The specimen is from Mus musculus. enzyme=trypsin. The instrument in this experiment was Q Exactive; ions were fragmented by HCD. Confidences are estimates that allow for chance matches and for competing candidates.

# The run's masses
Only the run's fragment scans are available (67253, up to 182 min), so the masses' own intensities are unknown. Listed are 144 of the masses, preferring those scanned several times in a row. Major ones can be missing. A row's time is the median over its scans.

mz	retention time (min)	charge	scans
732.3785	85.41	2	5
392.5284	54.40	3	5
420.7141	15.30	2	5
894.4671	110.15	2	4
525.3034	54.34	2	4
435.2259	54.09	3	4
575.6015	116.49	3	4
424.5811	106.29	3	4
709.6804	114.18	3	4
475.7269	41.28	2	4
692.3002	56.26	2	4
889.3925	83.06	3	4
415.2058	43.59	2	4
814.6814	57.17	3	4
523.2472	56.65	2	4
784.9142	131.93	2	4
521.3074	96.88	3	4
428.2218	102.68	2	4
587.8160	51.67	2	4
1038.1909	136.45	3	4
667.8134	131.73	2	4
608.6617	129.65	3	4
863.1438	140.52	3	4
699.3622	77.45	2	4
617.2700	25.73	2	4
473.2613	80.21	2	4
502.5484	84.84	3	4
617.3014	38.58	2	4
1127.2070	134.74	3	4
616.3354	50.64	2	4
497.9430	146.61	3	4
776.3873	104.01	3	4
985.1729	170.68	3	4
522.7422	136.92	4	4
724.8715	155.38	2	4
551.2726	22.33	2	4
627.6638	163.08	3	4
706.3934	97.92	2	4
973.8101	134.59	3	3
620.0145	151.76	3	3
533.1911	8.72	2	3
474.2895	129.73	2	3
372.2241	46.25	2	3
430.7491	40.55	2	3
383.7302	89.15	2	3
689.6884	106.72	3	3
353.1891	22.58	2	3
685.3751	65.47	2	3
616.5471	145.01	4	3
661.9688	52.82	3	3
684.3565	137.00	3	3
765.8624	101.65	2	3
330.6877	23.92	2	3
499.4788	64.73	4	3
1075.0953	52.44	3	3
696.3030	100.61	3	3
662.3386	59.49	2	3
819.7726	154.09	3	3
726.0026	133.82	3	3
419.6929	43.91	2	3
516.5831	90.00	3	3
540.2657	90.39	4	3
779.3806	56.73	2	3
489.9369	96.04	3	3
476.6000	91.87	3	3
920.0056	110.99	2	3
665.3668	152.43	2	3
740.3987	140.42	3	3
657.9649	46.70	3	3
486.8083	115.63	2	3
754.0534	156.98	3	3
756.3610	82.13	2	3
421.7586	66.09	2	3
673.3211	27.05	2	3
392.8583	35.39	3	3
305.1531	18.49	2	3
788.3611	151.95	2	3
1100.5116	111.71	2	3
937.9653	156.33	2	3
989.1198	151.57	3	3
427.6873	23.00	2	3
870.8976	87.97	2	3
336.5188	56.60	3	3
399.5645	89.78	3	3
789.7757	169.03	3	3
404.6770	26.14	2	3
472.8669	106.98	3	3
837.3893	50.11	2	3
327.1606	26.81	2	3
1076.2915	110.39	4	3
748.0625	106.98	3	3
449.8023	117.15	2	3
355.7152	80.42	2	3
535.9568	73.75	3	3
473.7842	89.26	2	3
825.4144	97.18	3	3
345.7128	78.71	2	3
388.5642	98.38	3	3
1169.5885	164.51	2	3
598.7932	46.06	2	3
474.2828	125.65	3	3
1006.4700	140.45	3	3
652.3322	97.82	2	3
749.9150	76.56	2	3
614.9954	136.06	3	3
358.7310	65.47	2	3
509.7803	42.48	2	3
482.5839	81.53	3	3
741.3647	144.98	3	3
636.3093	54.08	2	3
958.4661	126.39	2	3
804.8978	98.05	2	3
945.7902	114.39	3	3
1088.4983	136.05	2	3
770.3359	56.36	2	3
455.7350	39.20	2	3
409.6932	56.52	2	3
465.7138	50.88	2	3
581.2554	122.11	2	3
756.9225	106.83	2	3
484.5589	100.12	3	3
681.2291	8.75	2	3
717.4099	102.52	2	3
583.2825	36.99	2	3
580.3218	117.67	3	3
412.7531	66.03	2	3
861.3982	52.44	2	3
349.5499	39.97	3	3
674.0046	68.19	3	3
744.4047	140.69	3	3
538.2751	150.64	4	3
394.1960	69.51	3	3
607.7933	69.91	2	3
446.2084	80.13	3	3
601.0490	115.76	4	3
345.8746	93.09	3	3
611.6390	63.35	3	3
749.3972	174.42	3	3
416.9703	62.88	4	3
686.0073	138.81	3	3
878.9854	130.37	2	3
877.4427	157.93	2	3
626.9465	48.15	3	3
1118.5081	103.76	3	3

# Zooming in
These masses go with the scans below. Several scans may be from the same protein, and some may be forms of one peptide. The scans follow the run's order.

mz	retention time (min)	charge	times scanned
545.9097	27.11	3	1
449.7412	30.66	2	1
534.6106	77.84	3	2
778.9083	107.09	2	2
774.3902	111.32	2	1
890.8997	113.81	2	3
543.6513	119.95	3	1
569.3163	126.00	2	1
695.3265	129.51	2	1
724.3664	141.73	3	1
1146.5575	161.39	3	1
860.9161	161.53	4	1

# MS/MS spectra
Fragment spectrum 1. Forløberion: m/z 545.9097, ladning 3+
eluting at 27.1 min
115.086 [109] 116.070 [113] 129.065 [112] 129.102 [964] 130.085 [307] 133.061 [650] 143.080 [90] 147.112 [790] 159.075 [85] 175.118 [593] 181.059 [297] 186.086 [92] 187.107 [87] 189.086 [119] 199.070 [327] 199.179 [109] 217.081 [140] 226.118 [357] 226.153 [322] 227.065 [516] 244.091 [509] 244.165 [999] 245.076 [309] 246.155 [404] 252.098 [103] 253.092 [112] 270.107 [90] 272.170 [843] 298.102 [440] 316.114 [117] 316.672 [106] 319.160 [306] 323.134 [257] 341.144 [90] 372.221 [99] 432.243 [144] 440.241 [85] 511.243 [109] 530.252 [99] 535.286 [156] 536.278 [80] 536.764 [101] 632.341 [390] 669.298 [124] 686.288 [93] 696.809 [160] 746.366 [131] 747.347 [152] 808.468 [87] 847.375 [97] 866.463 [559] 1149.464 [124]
Peak annotations:
| m/z | ion |
|---|---|
| 147.112 | y1 +K |
| 244.165 | y2 +P |
| 372.221 | y4 +GA |
| 535.286 | y5 +Y |
| 632.341 | y6 +P |
| 316.672 | y6^2 |
| 511.243 | y9^2 +HDH |
| 696.809 | y12^2 +DQQ |
| 244.091 | b2 +DQ |
| 129.102 | y1-H2O |
| 130.085 | y1-NH3 |
| 226.153 | y2-H2O |
| 227.065 | b2-NH3 |
| 226.118 | GAP internal |
Likeliest peptide: DQDQQHDHPYGAPK
Conf.: confident
From: Huntingtin-associated protein 1 (Hap1, O35668)

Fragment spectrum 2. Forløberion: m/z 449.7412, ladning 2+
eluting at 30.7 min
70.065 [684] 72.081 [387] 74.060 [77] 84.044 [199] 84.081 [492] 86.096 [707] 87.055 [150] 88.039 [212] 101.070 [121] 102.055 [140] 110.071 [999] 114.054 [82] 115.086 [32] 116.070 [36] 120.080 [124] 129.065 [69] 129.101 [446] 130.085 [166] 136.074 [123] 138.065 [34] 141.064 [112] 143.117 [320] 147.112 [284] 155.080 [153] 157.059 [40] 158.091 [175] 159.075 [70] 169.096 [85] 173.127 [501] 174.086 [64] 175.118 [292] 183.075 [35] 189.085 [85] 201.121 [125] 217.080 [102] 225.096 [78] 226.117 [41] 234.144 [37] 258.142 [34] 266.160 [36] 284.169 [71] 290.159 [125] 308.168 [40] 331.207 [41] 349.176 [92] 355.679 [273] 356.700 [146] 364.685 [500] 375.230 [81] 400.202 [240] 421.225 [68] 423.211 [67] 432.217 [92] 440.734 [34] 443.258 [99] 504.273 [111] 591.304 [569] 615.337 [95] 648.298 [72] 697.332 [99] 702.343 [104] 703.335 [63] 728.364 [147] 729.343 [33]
Peak annotations:
| m/z | ion |
|---|---|
| 175.118 | y1 +R |
| 375.230 | y3 +SL |
| 504.273 | y4 +E |
| 591.304 | y5 +S |
| 728.364 | y6 +H |
| 364.685 | y6^2 |
| 421.225 | y7^2 +I |
| 308.168 | b3 +GIH |
| 158.091 | y1-NH3 |
| 355.679 | y6-H2O^2 |
| 290.159 | b3-H2O |
| 143.117 | a2 |
| 440.734 | p-H2O^2 |
| 84.044 | immonium E-H2O |
| 86.096 | immonium L/I |
| 102.055 | immonium E |
| 110.071 | immonium H |
Likeliest peptide: GIHSESLR
Conf.: confident
From: Huntingtin-associated protein 1 (Hap1, O35668)

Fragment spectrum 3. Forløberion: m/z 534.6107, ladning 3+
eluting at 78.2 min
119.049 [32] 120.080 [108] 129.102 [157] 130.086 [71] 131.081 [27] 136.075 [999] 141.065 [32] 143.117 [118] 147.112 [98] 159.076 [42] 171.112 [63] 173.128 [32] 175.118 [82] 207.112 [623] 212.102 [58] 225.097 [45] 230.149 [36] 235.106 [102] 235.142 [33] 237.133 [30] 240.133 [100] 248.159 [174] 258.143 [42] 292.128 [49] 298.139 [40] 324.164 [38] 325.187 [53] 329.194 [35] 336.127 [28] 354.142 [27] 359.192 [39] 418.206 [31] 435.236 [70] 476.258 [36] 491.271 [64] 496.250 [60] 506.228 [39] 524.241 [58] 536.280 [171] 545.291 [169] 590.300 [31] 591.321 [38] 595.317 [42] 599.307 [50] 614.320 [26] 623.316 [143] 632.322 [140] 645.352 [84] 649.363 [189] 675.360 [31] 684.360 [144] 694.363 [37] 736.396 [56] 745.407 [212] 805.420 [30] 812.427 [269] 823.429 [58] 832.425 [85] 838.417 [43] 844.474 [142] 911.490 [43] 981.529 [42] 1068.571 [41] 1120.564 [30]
Peak annotations:
| m/z | ion |
|---|---|
| 147.112 | y1 +K |
| 248.159 | y2 +T |
| 545.291 | y5 +PAE |
| 632.322 | y6 +S |
| 745.407 | y7 +L |
| 844.474 | y8 +V |
| 981.529 | y9 +H |
| 491.271 | y9^2 |
| 1068.571 | y10 +S |
| 599.307 | y11^2 +E |
| 684.360 | y13^2 +GI |
| 235.106 | b2 +AY |
| 292.128 | b3 +G |
| 129.102 | y1-H2O |
| 130.086 | y1-NH3 |
| 230.149 | y2-H2O |
| 359.192 | y3-H2O |
| 590.300 | y11-H2O^2 |
| 675.360 | y13-H2O^2 |
| 207.112 | a2 |
| 143.117 | GI-CO internal |
| 171.112 | GI internal |
| 225.097 | SH internal |
| 237.133 | HV internal |
| 298.139 | PAE internal |
| 324.164 | SHV internal |
| 336.127 | ESH-H2O internal |
| 354.142 | ESH internal |
| 136.075 | immonium Y |
Likeliest peptide: AYGIESHVLSPAETK
Conf.: confident
From: Sarcosine dehydrogenase, mitochondrial (Sardh, Q99LB7)

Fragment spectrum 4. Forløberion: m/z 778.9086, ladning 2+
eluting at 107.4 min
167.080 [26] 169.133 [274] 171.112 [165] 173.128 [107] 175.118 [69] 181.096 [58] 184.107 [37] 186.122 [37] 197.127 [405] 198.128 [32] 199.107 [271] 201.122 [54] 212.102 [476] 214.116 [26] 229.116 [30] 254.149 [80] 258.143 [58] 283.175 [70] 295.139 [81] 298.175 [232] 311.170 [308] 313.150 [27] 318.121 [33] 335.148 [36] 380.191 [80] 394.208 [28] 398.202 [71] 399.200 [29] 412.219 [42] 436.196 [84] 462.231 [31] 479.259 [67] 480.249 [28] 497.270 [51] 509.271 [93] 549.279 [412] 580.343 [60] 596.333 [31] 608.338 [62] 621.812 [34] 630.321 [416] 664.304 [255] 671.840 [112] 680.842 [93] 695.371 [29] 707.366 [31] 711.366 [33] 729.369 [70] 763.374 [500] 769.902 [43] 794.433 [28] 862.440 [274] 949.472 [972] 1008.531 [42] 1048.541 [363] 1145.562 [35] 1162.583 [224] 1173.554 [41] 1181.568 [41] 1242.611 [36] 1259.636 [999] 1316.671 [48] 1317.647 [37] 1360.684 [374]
Peak annotations:
| m/z | ion |
|---|---|
| 175.118 | y1 +R |
| 335.148 | y2 +C(cam) |
| 436.196 | y3 +T |
| 549.279 | y4 +L |
| 664.304 | y5 +D |
| 763.374 | y6 +V |
| 862.440 | y7 +V |
| 949.472 | y8 +S |
| 1048.541 | y9 +V |
| 1162.583 | y10 +N |
| 1259.636 | y11 +P |
| 630.321 | y11^2 |
| 1360.684 | y12 +T |
| 680.842 | y12^2 |
| 729.369 | y13^2 +P |
| 197.127 | b2 +VP |
| 298.175 | b3 +T |
| 509.271 | b5 +PN |
| 608.338 | b6 +V |
| 695.371 | b7 +S |
| 794.433 | b8 +V |
| 1008.531 | b10 +VD |
| 318.121 | y2-NH3 |
| 1145.562 | y10-NH3 |
| 1242.611 | y11-NH3 |
| 621.812 | y11-NH3^2 |
| 671.840 | y12-H2O^2 |
| 169.133 | a2 |
| 580.343 | a6 |
| 769.902 | p-H2O^2 |
| 171.112 | PT-CO internal |
| 181.096 | PT-H2O internal |
| 184.107 | PN-CO internal |
| 186.122 | NV-CO internal |
| 199.107 | PT internal |
| 201.122 | DL-CO internal |
| 212.102 | PN internal |
| 214.116 | NV internal |
| 229.116 | DL internal |
| 295.139 | TPN-H2O internal |
| 311.170 | PNV internal |
| 313.150 | TPN internal |
| 398.202 | PNVS internal |
| 412.219 | TPNV internal |
| 497.270 | PNVSV internal |
| 596.333 | PNVSVV internal |
| 198.128 | b2 M+1 |
Likeliest peptide: VPTPNVSVVDLTC(cam)R
Conf.: confident
From: Glyceraldehyde-3-phosphate dehydrogenase (Gapdh, P16858) (or a close relative)

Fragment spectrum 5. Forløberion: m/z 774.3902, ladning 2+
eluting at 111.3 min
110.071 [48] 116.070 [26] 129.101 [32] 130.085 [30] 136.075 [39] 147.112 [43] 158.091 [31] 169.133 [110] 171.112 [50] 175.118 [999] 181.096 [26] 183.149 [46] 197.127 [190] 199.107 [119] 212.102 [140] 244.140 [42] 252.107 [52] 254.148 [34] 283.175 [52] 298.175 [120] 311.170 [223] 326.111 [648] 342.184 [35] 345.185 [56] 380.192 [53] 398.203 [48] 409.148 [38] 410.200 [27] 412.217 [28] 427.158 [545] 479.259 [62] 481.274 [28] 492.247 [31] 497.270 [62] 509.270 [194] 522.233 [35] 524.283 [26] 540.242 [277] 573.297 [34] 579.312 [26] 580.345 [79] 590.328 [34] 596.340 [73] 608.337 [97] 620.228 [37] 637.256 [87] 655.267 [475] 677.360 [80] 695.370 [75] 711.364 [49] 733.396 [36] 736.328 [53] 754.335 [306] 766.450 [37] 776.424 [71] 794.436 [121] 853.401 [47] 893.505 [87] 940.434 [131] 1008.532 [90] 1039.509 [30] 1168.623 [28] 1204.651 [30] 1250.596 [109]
Relative to scan 4, this peptide measures about 9.04 Da lighter. The peaks in common include scan 4's b2, b3, b5, b6, b7, b8, b10 and y1. Shifted by that mass: that scan's y2 to 326.111, y3 to 427.158, y4 to 540.242, y5 to 655.267, y6 to 754.335.
Peak annotations:
| m/z | ion |
|---|---|
| 175.118 | y1 +R |
| 326.111 | y2 +C(triox) |
| 427.158 | y3 +T |
| 540.242 | y4 +L |
| 655.267 | y5 +D |
| 754.335 | y6 +V |
| 853.401 | y7 +V |
| 940.434 | y8 +S |
| 1039.509 | y9 +V |
| 1250.596 | y11 +PN |
| 197.127 | b2 +VP |
| 298.175 | b3 +T |
| 509.270 | b5 +PN |
| 608.337 | b6 +V |
| 695.370 | b7 +S |
| 794.436 | b8 +V |
| 893.505 | b9 +V |
| 1008.532 | b10 +D |
| 158.091 | y1-NH3 |
| 409.148 | y3-H2O |
| 522.233 | y4-H2O |
| 637.256 | y5-H2O |
| 736.328 | y6-H2O |
| 492.247 | b5-NH3 |
| 590.328 | b6-H2O |
| 677.360 | b7-H2O |
| 776.424 | b8-H2O |
| 1204.651 | b12-H2O |
| 169.133 | a2 |
| 481.274 | a5 |
| 580.345 | a6 |
| 171.112 | PT-CO internal |
| 181.096 | PT-H2O internal |
| 199.107 | PT internal |
| 212.102 | PN internal |
| 311.170 | PNV internal |
| 398.203 | PNVS internal |
| 410.200 | PTPN internal |
| 412.217 | TPNV internal |
| 497.270 | PNVSV internal |
| 596.340 | PNVSVV internal |
Likeliest peptide: VPTPNVSVVDLTC(triox)R
Conf.: fairly confident
From: Glyceraldehyde-3-phosphate dehydrogenase (Gapdh, P16858) (or a close relative)

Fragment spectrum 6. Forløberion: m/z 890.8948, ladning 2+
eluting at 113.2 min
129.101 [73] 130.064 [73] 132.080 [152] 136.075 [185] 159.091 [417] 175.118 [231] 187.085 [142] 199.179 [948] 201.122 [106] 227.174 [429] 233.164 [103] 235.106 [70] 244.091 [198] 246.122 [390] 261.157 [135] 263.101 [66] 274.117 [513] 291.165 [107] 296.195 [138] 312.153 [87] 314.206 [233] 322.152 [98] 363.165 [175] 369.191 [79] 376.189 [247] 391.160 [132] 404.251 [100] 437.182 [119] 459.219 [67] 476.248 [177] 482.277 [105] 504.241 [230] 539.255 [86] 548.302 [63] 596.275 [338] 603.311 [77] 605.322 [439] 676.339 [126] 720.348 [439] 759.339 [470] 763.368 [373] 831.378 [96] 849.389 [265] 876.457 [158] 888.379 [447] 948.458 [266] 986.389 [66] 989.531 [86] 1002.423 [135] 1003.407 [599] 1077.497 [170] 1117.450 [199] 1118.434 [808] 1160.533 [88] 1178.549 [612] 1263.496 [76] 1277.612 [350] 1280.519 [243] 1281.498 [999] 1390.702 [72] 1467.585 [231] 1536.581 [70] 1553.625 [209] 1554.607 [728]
Peak annotations:
| m/z | ion |
|---|---|
| 175.118 | y1 +R |
| 376.189 | y3 +SN |
| 539.255 | y4 +Y |
| 596.275 | y5 +G |
| 759.339 | y6 +Y |
| 888.379 | y7 +E |
| 1003.407 | y8 +N(deam) |
| 1118.434 | y9 +D |
| 1281.498 | y10 +Y |
| 1467.585 | y11 +W |
| 1554.607 | y12 +S |
| 227.174 | b2 +LI |
| 314.206 | b3 +S |
| 986.389 | y8-NH3 |
| 1263.496 | y10-H2O |
| 296.195 | b3-H2O |
| 482.277 | b4-H2O |
| 199.179 | a2 |
| 201.122 | IS internal |
| 246.122 | SW-CO internal |
| 274.117 | SW internal |
| 437.182 | SWY internal |
| 136.075 | immonium Y |
| 159.091 | immonium W |
Likeliest peptide: LISWYDN(deam)EYGYSNR
Conf.: confident
From: Glyceraldehyde-3-phosphate dehydrogenase (Gapdh, P16858)

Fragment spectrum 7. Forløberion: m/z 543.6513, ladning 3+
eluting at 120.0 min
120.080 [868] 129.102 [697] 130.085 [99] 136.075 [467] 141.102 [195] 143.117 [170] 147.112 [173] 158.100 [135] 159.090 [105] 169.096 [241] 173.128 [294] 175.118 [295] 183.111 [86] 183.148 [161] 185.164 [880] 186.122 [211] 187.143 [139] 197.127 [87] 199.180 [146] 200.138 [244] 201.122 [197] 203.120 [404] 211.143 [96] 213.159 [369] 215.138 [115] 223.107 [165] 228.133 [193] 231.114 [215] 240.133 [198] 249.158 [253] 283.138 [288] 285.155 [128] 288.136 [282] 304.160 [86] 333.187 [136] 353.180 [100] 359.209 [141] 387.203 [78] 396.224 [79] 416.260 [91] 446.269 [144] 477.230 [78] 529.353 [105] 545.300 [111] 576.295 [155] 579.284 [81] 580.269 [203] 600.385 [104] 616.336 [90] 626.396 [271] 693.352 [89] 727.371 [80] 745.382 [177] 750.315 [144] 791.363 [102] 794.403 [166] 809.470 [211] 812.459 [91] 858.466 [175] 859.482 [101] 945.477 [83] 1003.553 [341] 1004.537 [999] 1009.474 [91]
Peak annotations:
| m/z | ion |
|---|---|
| 175.118 | y1 +R |
| 304.160 | y2 +E |
| 580.269 | y4 +FQ(deam) |
| 693.352 | y5 +I |
| 794.403 | y6 +T |
| 1004.537 | y8 +PI |
| 213.159 | b2 +LV |
| 185.164 | a2 |
| 285.155 | ING internal |
| 120.080 | immonium F |
Likeliest peptide: LVINGKPITIFQ(deam)ER
Conf.: fairly confident
From: Glyceraldehyde-3-phosphate dehydrogenase (Gapdh, P16858)

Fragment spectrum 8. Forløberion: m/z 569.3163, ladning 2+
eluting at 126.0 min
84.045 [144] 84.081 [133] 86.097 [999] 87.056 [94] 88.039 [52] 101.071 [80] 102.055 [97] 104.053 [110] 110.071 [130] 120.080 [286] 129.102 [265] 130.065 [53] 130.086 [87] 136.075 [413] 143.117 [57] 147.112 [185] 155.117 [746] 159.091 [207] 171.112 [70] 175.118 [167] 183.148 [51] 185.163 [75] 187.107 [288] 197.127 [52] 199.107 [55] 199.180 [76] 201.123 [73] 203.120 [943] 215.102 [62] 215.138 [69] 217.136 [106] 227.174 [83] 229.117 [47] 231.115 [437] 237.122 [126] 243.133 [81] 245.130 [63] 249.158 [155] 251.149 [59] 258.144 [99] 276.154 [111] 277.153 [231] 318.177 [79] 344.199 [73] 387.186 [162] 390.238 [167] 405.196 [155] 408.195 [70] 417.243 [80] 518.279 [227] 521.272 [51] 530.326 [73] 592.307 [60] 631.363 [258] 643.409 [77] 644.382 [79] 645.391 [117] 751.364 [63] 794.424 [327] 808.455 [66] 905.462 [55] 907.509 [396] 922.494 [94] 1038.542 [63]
Peak annotations:
| m/z | ion |
|---|---|
| 147.112 | y1 +K |
| 276.154 | y2 +E |
| 405.196 | y3 +E |
| 518.279 | y4 +L |
| 631.363 | y5 +L |
| 794.424 | y6 +Y |
| 907.509 | y7 +L |
| 1038.542 | y8 +M |
| 231.115 | b2 +VM |
| 344.199 | b3 +L |
| 129.102 | y1-H2O |
| 130.086 | y1-NH3 |
| 258.144 | y2-H2O |
| 387.186 | y3-H2O |
| 203.120 | a2 |
| 199.180 | LL-CO internal |
| 215.138 | LE-CO internal |
| 217.136 | ML-CO internal |
| 227.174 | LL internal |
| 243.133 | LE internal |
| 245.130 | ML internal |
| 249.158 | LY-CO internal |
| 277.153 | LY internal |
| 390.238 | LYL internal |
| 408.195 | MLY internal |
| 84.045 | immonium E-H2O |
| 84.081 | immonium K-NH3 |
| 86.097 | immonium L/I |
| 102.055 | immonium E |
| 104.053 | immonium M |
| 136.075 | immonium Y |
Likeliest peptide: VMLYLLEEK
Conf.: confident
From: Huntingtin-associated protein 1 (Hap1, O35668)
Further peaks fit a co-eluting peptide: TYSWDNAQVILVGNK [z=3] - y3 318.177, y4 417.243, y5 530.326, y6 643.409

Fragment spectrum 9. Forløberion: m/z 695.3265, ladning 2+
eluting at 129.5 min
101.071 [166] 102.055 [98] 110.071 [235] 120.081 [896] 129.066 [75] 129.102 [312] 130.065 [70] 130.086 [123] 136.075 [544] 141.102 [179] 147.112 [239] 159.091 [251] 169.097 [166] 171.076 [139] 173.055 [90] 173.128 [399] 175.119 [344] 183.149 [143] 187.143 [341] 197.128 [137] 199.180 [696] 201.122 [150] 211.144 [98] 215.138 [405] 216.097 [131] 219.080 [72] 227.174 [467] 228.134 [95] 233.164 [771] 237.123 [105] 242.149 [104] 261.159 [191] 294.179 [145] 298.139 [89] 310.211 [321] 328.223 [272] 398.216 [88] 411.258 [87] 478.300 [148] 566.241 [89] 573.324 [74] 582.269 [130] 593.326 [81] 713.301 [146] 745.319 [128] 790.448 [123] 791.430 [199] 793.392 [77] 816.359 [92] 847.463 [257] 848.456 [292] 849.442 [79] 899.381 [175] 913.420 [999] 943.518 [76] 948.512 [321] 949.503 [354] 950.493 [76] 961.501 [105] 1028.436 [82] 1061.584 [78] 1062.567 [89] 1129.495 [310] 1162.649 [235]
Peak annotations:
| m/z | ion |
|---|---|
| 175.119 | y1 +R |
| 582.269 | y4 +FME |
| 816.359 | y6 +AY |
| 913.420 | y7 +P |
| 1028.436 | y8 +D |
| 1129.495 | y9 +T |
| 261.159 | b2 +FI |
| 233.164 | a2 |
| 102.055 | immonium E |
| 120.081 | immonium F |
| 136.075 | immonium Y |
Likeliest peptide: FITDPAYFMER
Conf.: confident
From: Huntingtin-associated protein 1 (Hap1, O35668)
Further peaks fit a co-eluting peptide: IITLTGPTNAIFK [z=2] - y1 147.112, b2 227.174, y2 294.179, b3 328.223, y4 478.300, y7 790.448, y8 847.463, y9 948.512, y11 1162.649

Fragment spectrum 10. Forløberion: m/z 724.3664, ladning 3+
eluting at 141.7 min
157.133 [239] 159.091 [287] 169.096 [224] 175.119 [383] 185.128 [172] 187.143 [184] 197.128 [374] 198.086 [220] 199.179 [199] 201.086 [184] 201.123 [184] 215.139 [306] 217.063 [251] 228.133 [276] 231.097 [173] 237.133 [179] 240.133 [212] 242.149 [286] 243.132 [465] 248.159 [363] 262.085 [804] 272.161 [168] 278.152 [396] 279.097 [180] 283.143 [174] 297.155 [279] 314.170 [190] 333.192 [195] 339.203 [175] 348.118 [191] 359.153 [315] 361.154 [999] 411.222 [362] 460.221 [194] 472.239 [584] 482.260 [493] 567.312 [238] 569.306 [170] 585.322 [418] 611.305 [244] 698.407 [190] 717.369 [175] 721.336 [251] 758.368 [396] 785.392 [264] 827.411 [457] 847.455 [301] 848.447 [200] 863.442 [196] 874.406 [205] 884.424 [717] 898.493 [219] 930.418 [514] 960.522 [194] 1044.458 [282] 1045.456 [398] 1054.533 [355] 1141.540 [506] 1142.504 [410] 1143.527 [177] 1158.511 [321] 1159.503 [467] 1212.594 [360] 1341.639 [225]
Peak annotations:
| m/z | ion |
|---|---|
| 278.152 | y2 +MK |
| 827.411 | y7 |
| 884.424 | y8 +G |
| 1054.533 | y10 +GL |
| 1212.594 | y12 +AS |
| 1341.639 | y13 +E |
| 262.085 | b2 +M(ox)N |
| 361.154 | b3 +V |
| 460.221 | b4 +V |
| 717.369 | b7 +VSA |
| 198.086 | b2-CH4SO |
| 297.155 | b3-CH4SO |
| 228.133 | GLG internal |
| 272.161 | SAL internal |
| 314.170 | ALE internal |
Likeliest peptide: M(ox)NVVVSALEASGLGPSHLDMK
Conf.: confident
From: Huntingtin-associated protein 1 (Hap1, O35668)
Further peaks fit a co-eluting peptide: ITEQLIEAINNGDFEAYTK [z=3] - b2 215.139, y2 248.159, y3 411.222, b4 472.239, y4 482.260, b5 585.322, y5 611.305, b6 698.407, y6 758.368, y8 930.418, y9 1044.458

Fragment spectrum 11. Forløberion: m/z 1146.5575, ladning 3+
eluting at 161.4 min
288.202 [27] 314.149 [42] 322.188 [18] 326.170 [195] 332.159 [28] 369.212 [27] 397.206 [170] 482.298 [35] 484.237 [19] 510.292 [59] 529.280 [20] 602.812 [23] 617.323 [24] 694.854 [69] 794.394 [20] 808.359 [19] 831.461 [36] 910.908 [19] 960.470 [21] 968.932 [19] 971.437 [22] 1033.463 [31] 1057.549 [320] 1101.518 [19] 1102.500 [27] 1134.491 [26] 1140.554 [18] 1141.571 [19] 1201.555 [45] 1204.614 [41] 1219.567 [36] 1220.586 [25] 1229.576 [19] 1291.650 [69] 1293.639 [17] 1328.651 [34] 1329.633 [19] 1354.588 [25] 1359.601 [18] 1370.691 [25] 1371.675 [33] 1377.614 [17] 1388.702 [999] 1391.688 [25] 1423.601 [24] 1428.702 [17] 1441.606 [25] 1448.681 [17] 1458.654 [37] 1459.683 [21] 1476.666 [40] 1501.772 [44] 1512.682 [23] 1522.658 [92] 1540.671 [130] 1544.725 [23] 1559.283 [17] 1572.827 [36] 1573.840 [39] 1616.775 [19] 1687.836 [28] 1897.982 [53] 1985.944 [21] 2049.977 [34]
Peak annotations:
| m/z | ion |
|---|---|
| 288.202 | y2 +LR |
| 617.323 | y5 +AEE |
| 831.461 | y7 +TL |
| 1057.549 | y9 +PE |
| 529.280 | y9^2 |
| 1204.614 | y10 +F |
| 602.812 | y10^2 |
| 1291.650 | y11 +S |
| 1388.702 | y12 +P |
| 694.854 | y12^2 |
| 1501.772 | y13 +L |
| 1572.827 | y14 +A |
| 1687.836 | y15 +D |
| 1897.982 | y17 +PL |
| 971.437 | b10 |
| 1134.491 | b11 +Y |
| 1354.588 | b13 +GY |
| 1441.606 | b14 +S |
| 1540.671 | b15 +V |
| 968.932 | b19^2 |
| 2049.977 | b20 +L |
| 1370.691 | y12-H2O |
| 1371.675 | y12-NH3 |
| 1293.639 | y23-H2O^2 |
| 1423.601 | b14-H2O |
| 1476.666 | b15-CH4SO |
| 1522.658 | b15-H2O |
| 1985.944 | b20-CH4SO |
| 1512.682 | a15 |
| 1140.554 | p-H2O^3 |
| 314.149 | PSF-H2O internal |
| 326.170 | PLD internal |
| 332.159 | PSF internal |
| 369.212 | ALPS internal |
| 397.206 | PLDA internal |
| 510.292 | PLDAL internal |
| 1573.840 | y14 M+1 |
Likeliest peptide: SSM(ox)PAGSVTHYGYSVPLDALPSFPETLAEELR
Conf.: fairly confident
From: Huntingtin-associated protein 1 (Hap1, O35668)

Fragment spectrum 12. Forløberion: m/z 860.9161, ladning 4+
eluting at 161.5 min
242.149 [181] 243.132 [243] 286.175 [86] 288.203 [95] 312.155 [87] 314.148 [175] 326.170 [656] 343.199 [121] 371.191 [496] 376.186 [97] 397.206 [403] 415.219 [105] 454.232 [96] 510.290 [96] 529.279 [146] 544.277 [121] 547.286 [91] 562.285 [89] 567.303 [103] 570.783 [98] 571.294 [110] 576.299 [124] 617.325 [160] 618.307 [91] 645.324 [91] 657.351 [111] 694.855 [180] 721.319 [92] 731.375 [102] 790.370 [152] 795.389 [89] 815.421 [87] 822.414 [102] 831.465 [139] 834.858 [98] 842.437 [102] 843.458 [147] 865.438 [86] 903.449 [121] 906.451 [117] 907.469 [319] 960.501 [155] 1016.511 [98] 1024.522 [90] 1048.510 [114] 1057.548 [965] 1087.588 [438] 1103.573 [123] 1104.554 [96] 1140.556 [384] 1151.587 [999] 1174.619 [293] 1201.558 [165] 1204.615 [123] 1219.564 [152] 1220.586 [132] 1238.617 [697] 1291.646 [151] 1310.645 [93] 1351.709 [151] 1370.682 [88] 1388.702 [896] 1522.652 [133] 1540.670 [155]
Peak annotations:
| m/z | ion |
|---|---|
| 288.203 | y2 +LR |
| 617.325 | y5 +AEE |
| 960.501 | y8 +ETL |
| 1057.548 | y9 +P |
| 529.279 | y9^2 |
| 1204.615 | y10 +F |
| 1291.646 | y11 +S |
| 1388.702 | y12 +P |
| 694.855 | y12^2 |
| 1540.670 | b15 |
| 1370.682 | y12-H2O |
| 1522.652 | b15-H2O |
| 286.175 | TLA internal |
| 326.170 | PLD internal |
| 397.206 | PLDA internal |
| 415.219 | ETLA internal |
| 510.290 | PLDAL internal |
Likeliest peptide: SSM(ox)PAGSVTHYGYSVPLDALPSFPETLAEELR via the M+3 peak
Conf.: leaning
Alternatives: SSMPAGSVTH(ox)YGYSVPLDALPSFPETLAEELR via the M+3 peak [doubtful]
From: Huntingtin-associated protein 1 (Hap1, O35668)

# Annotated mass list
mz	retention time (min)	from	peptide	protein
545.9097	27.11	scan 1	DQDQQHDHPYGAPK	Hap1
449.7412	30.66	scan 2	GIHSESLR	Hap1
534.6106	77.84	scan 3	AYGIESHVLSPAETK	Sardh
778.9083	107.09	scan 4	VPTPNVSVVDLTC(cam)R	Gapdh (or a close relative)
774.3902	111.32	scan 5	VPTPNVSVVDLTC(triox)R	Gapdh (or a close relative)
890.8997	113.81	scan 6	LISWYDN(deam)EYGYSNR	Gapdh
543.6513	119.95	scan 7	LVINGKPITIFQ(deam)ER	Gapdh
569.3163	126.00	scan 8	VMLYLLEEK	Hap1
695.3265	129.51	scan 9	FITDPAYFMER	Hap1
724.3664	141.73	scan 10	M(ox)NVVVSALEASGLGPSHLDMK	Hap1
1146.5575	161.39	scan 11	SSM(ox)PAGSVTHYGYSVPLDALPSFPETLAEELR	Hap1
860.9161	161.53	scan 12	SSM(ox)PAGSVTHYGYSVPLDALPSFPETLAEELR via the M+3 peak (site uncertain)	Hap1

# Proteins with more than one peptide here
- Scans 1, 2, 8, 9, 10, 11 and 12: 6 peptides of Huntingtin-associated protein 1 (Hap1, O35668). These scans cover residues 148-156, 240-253, 370-377, 403-434, 440-450 and 532-552 of its 628 residues.
- Scans 4, 5, 6 and 7: 3 peptides of Glyceraldehyde-3-phosphate dehydrogenase (Gapdh, P16858). These scans cover residues 65-78, 233-246 and 308-321 of its 333 residues. 1 of the peptides could also come from a close relative.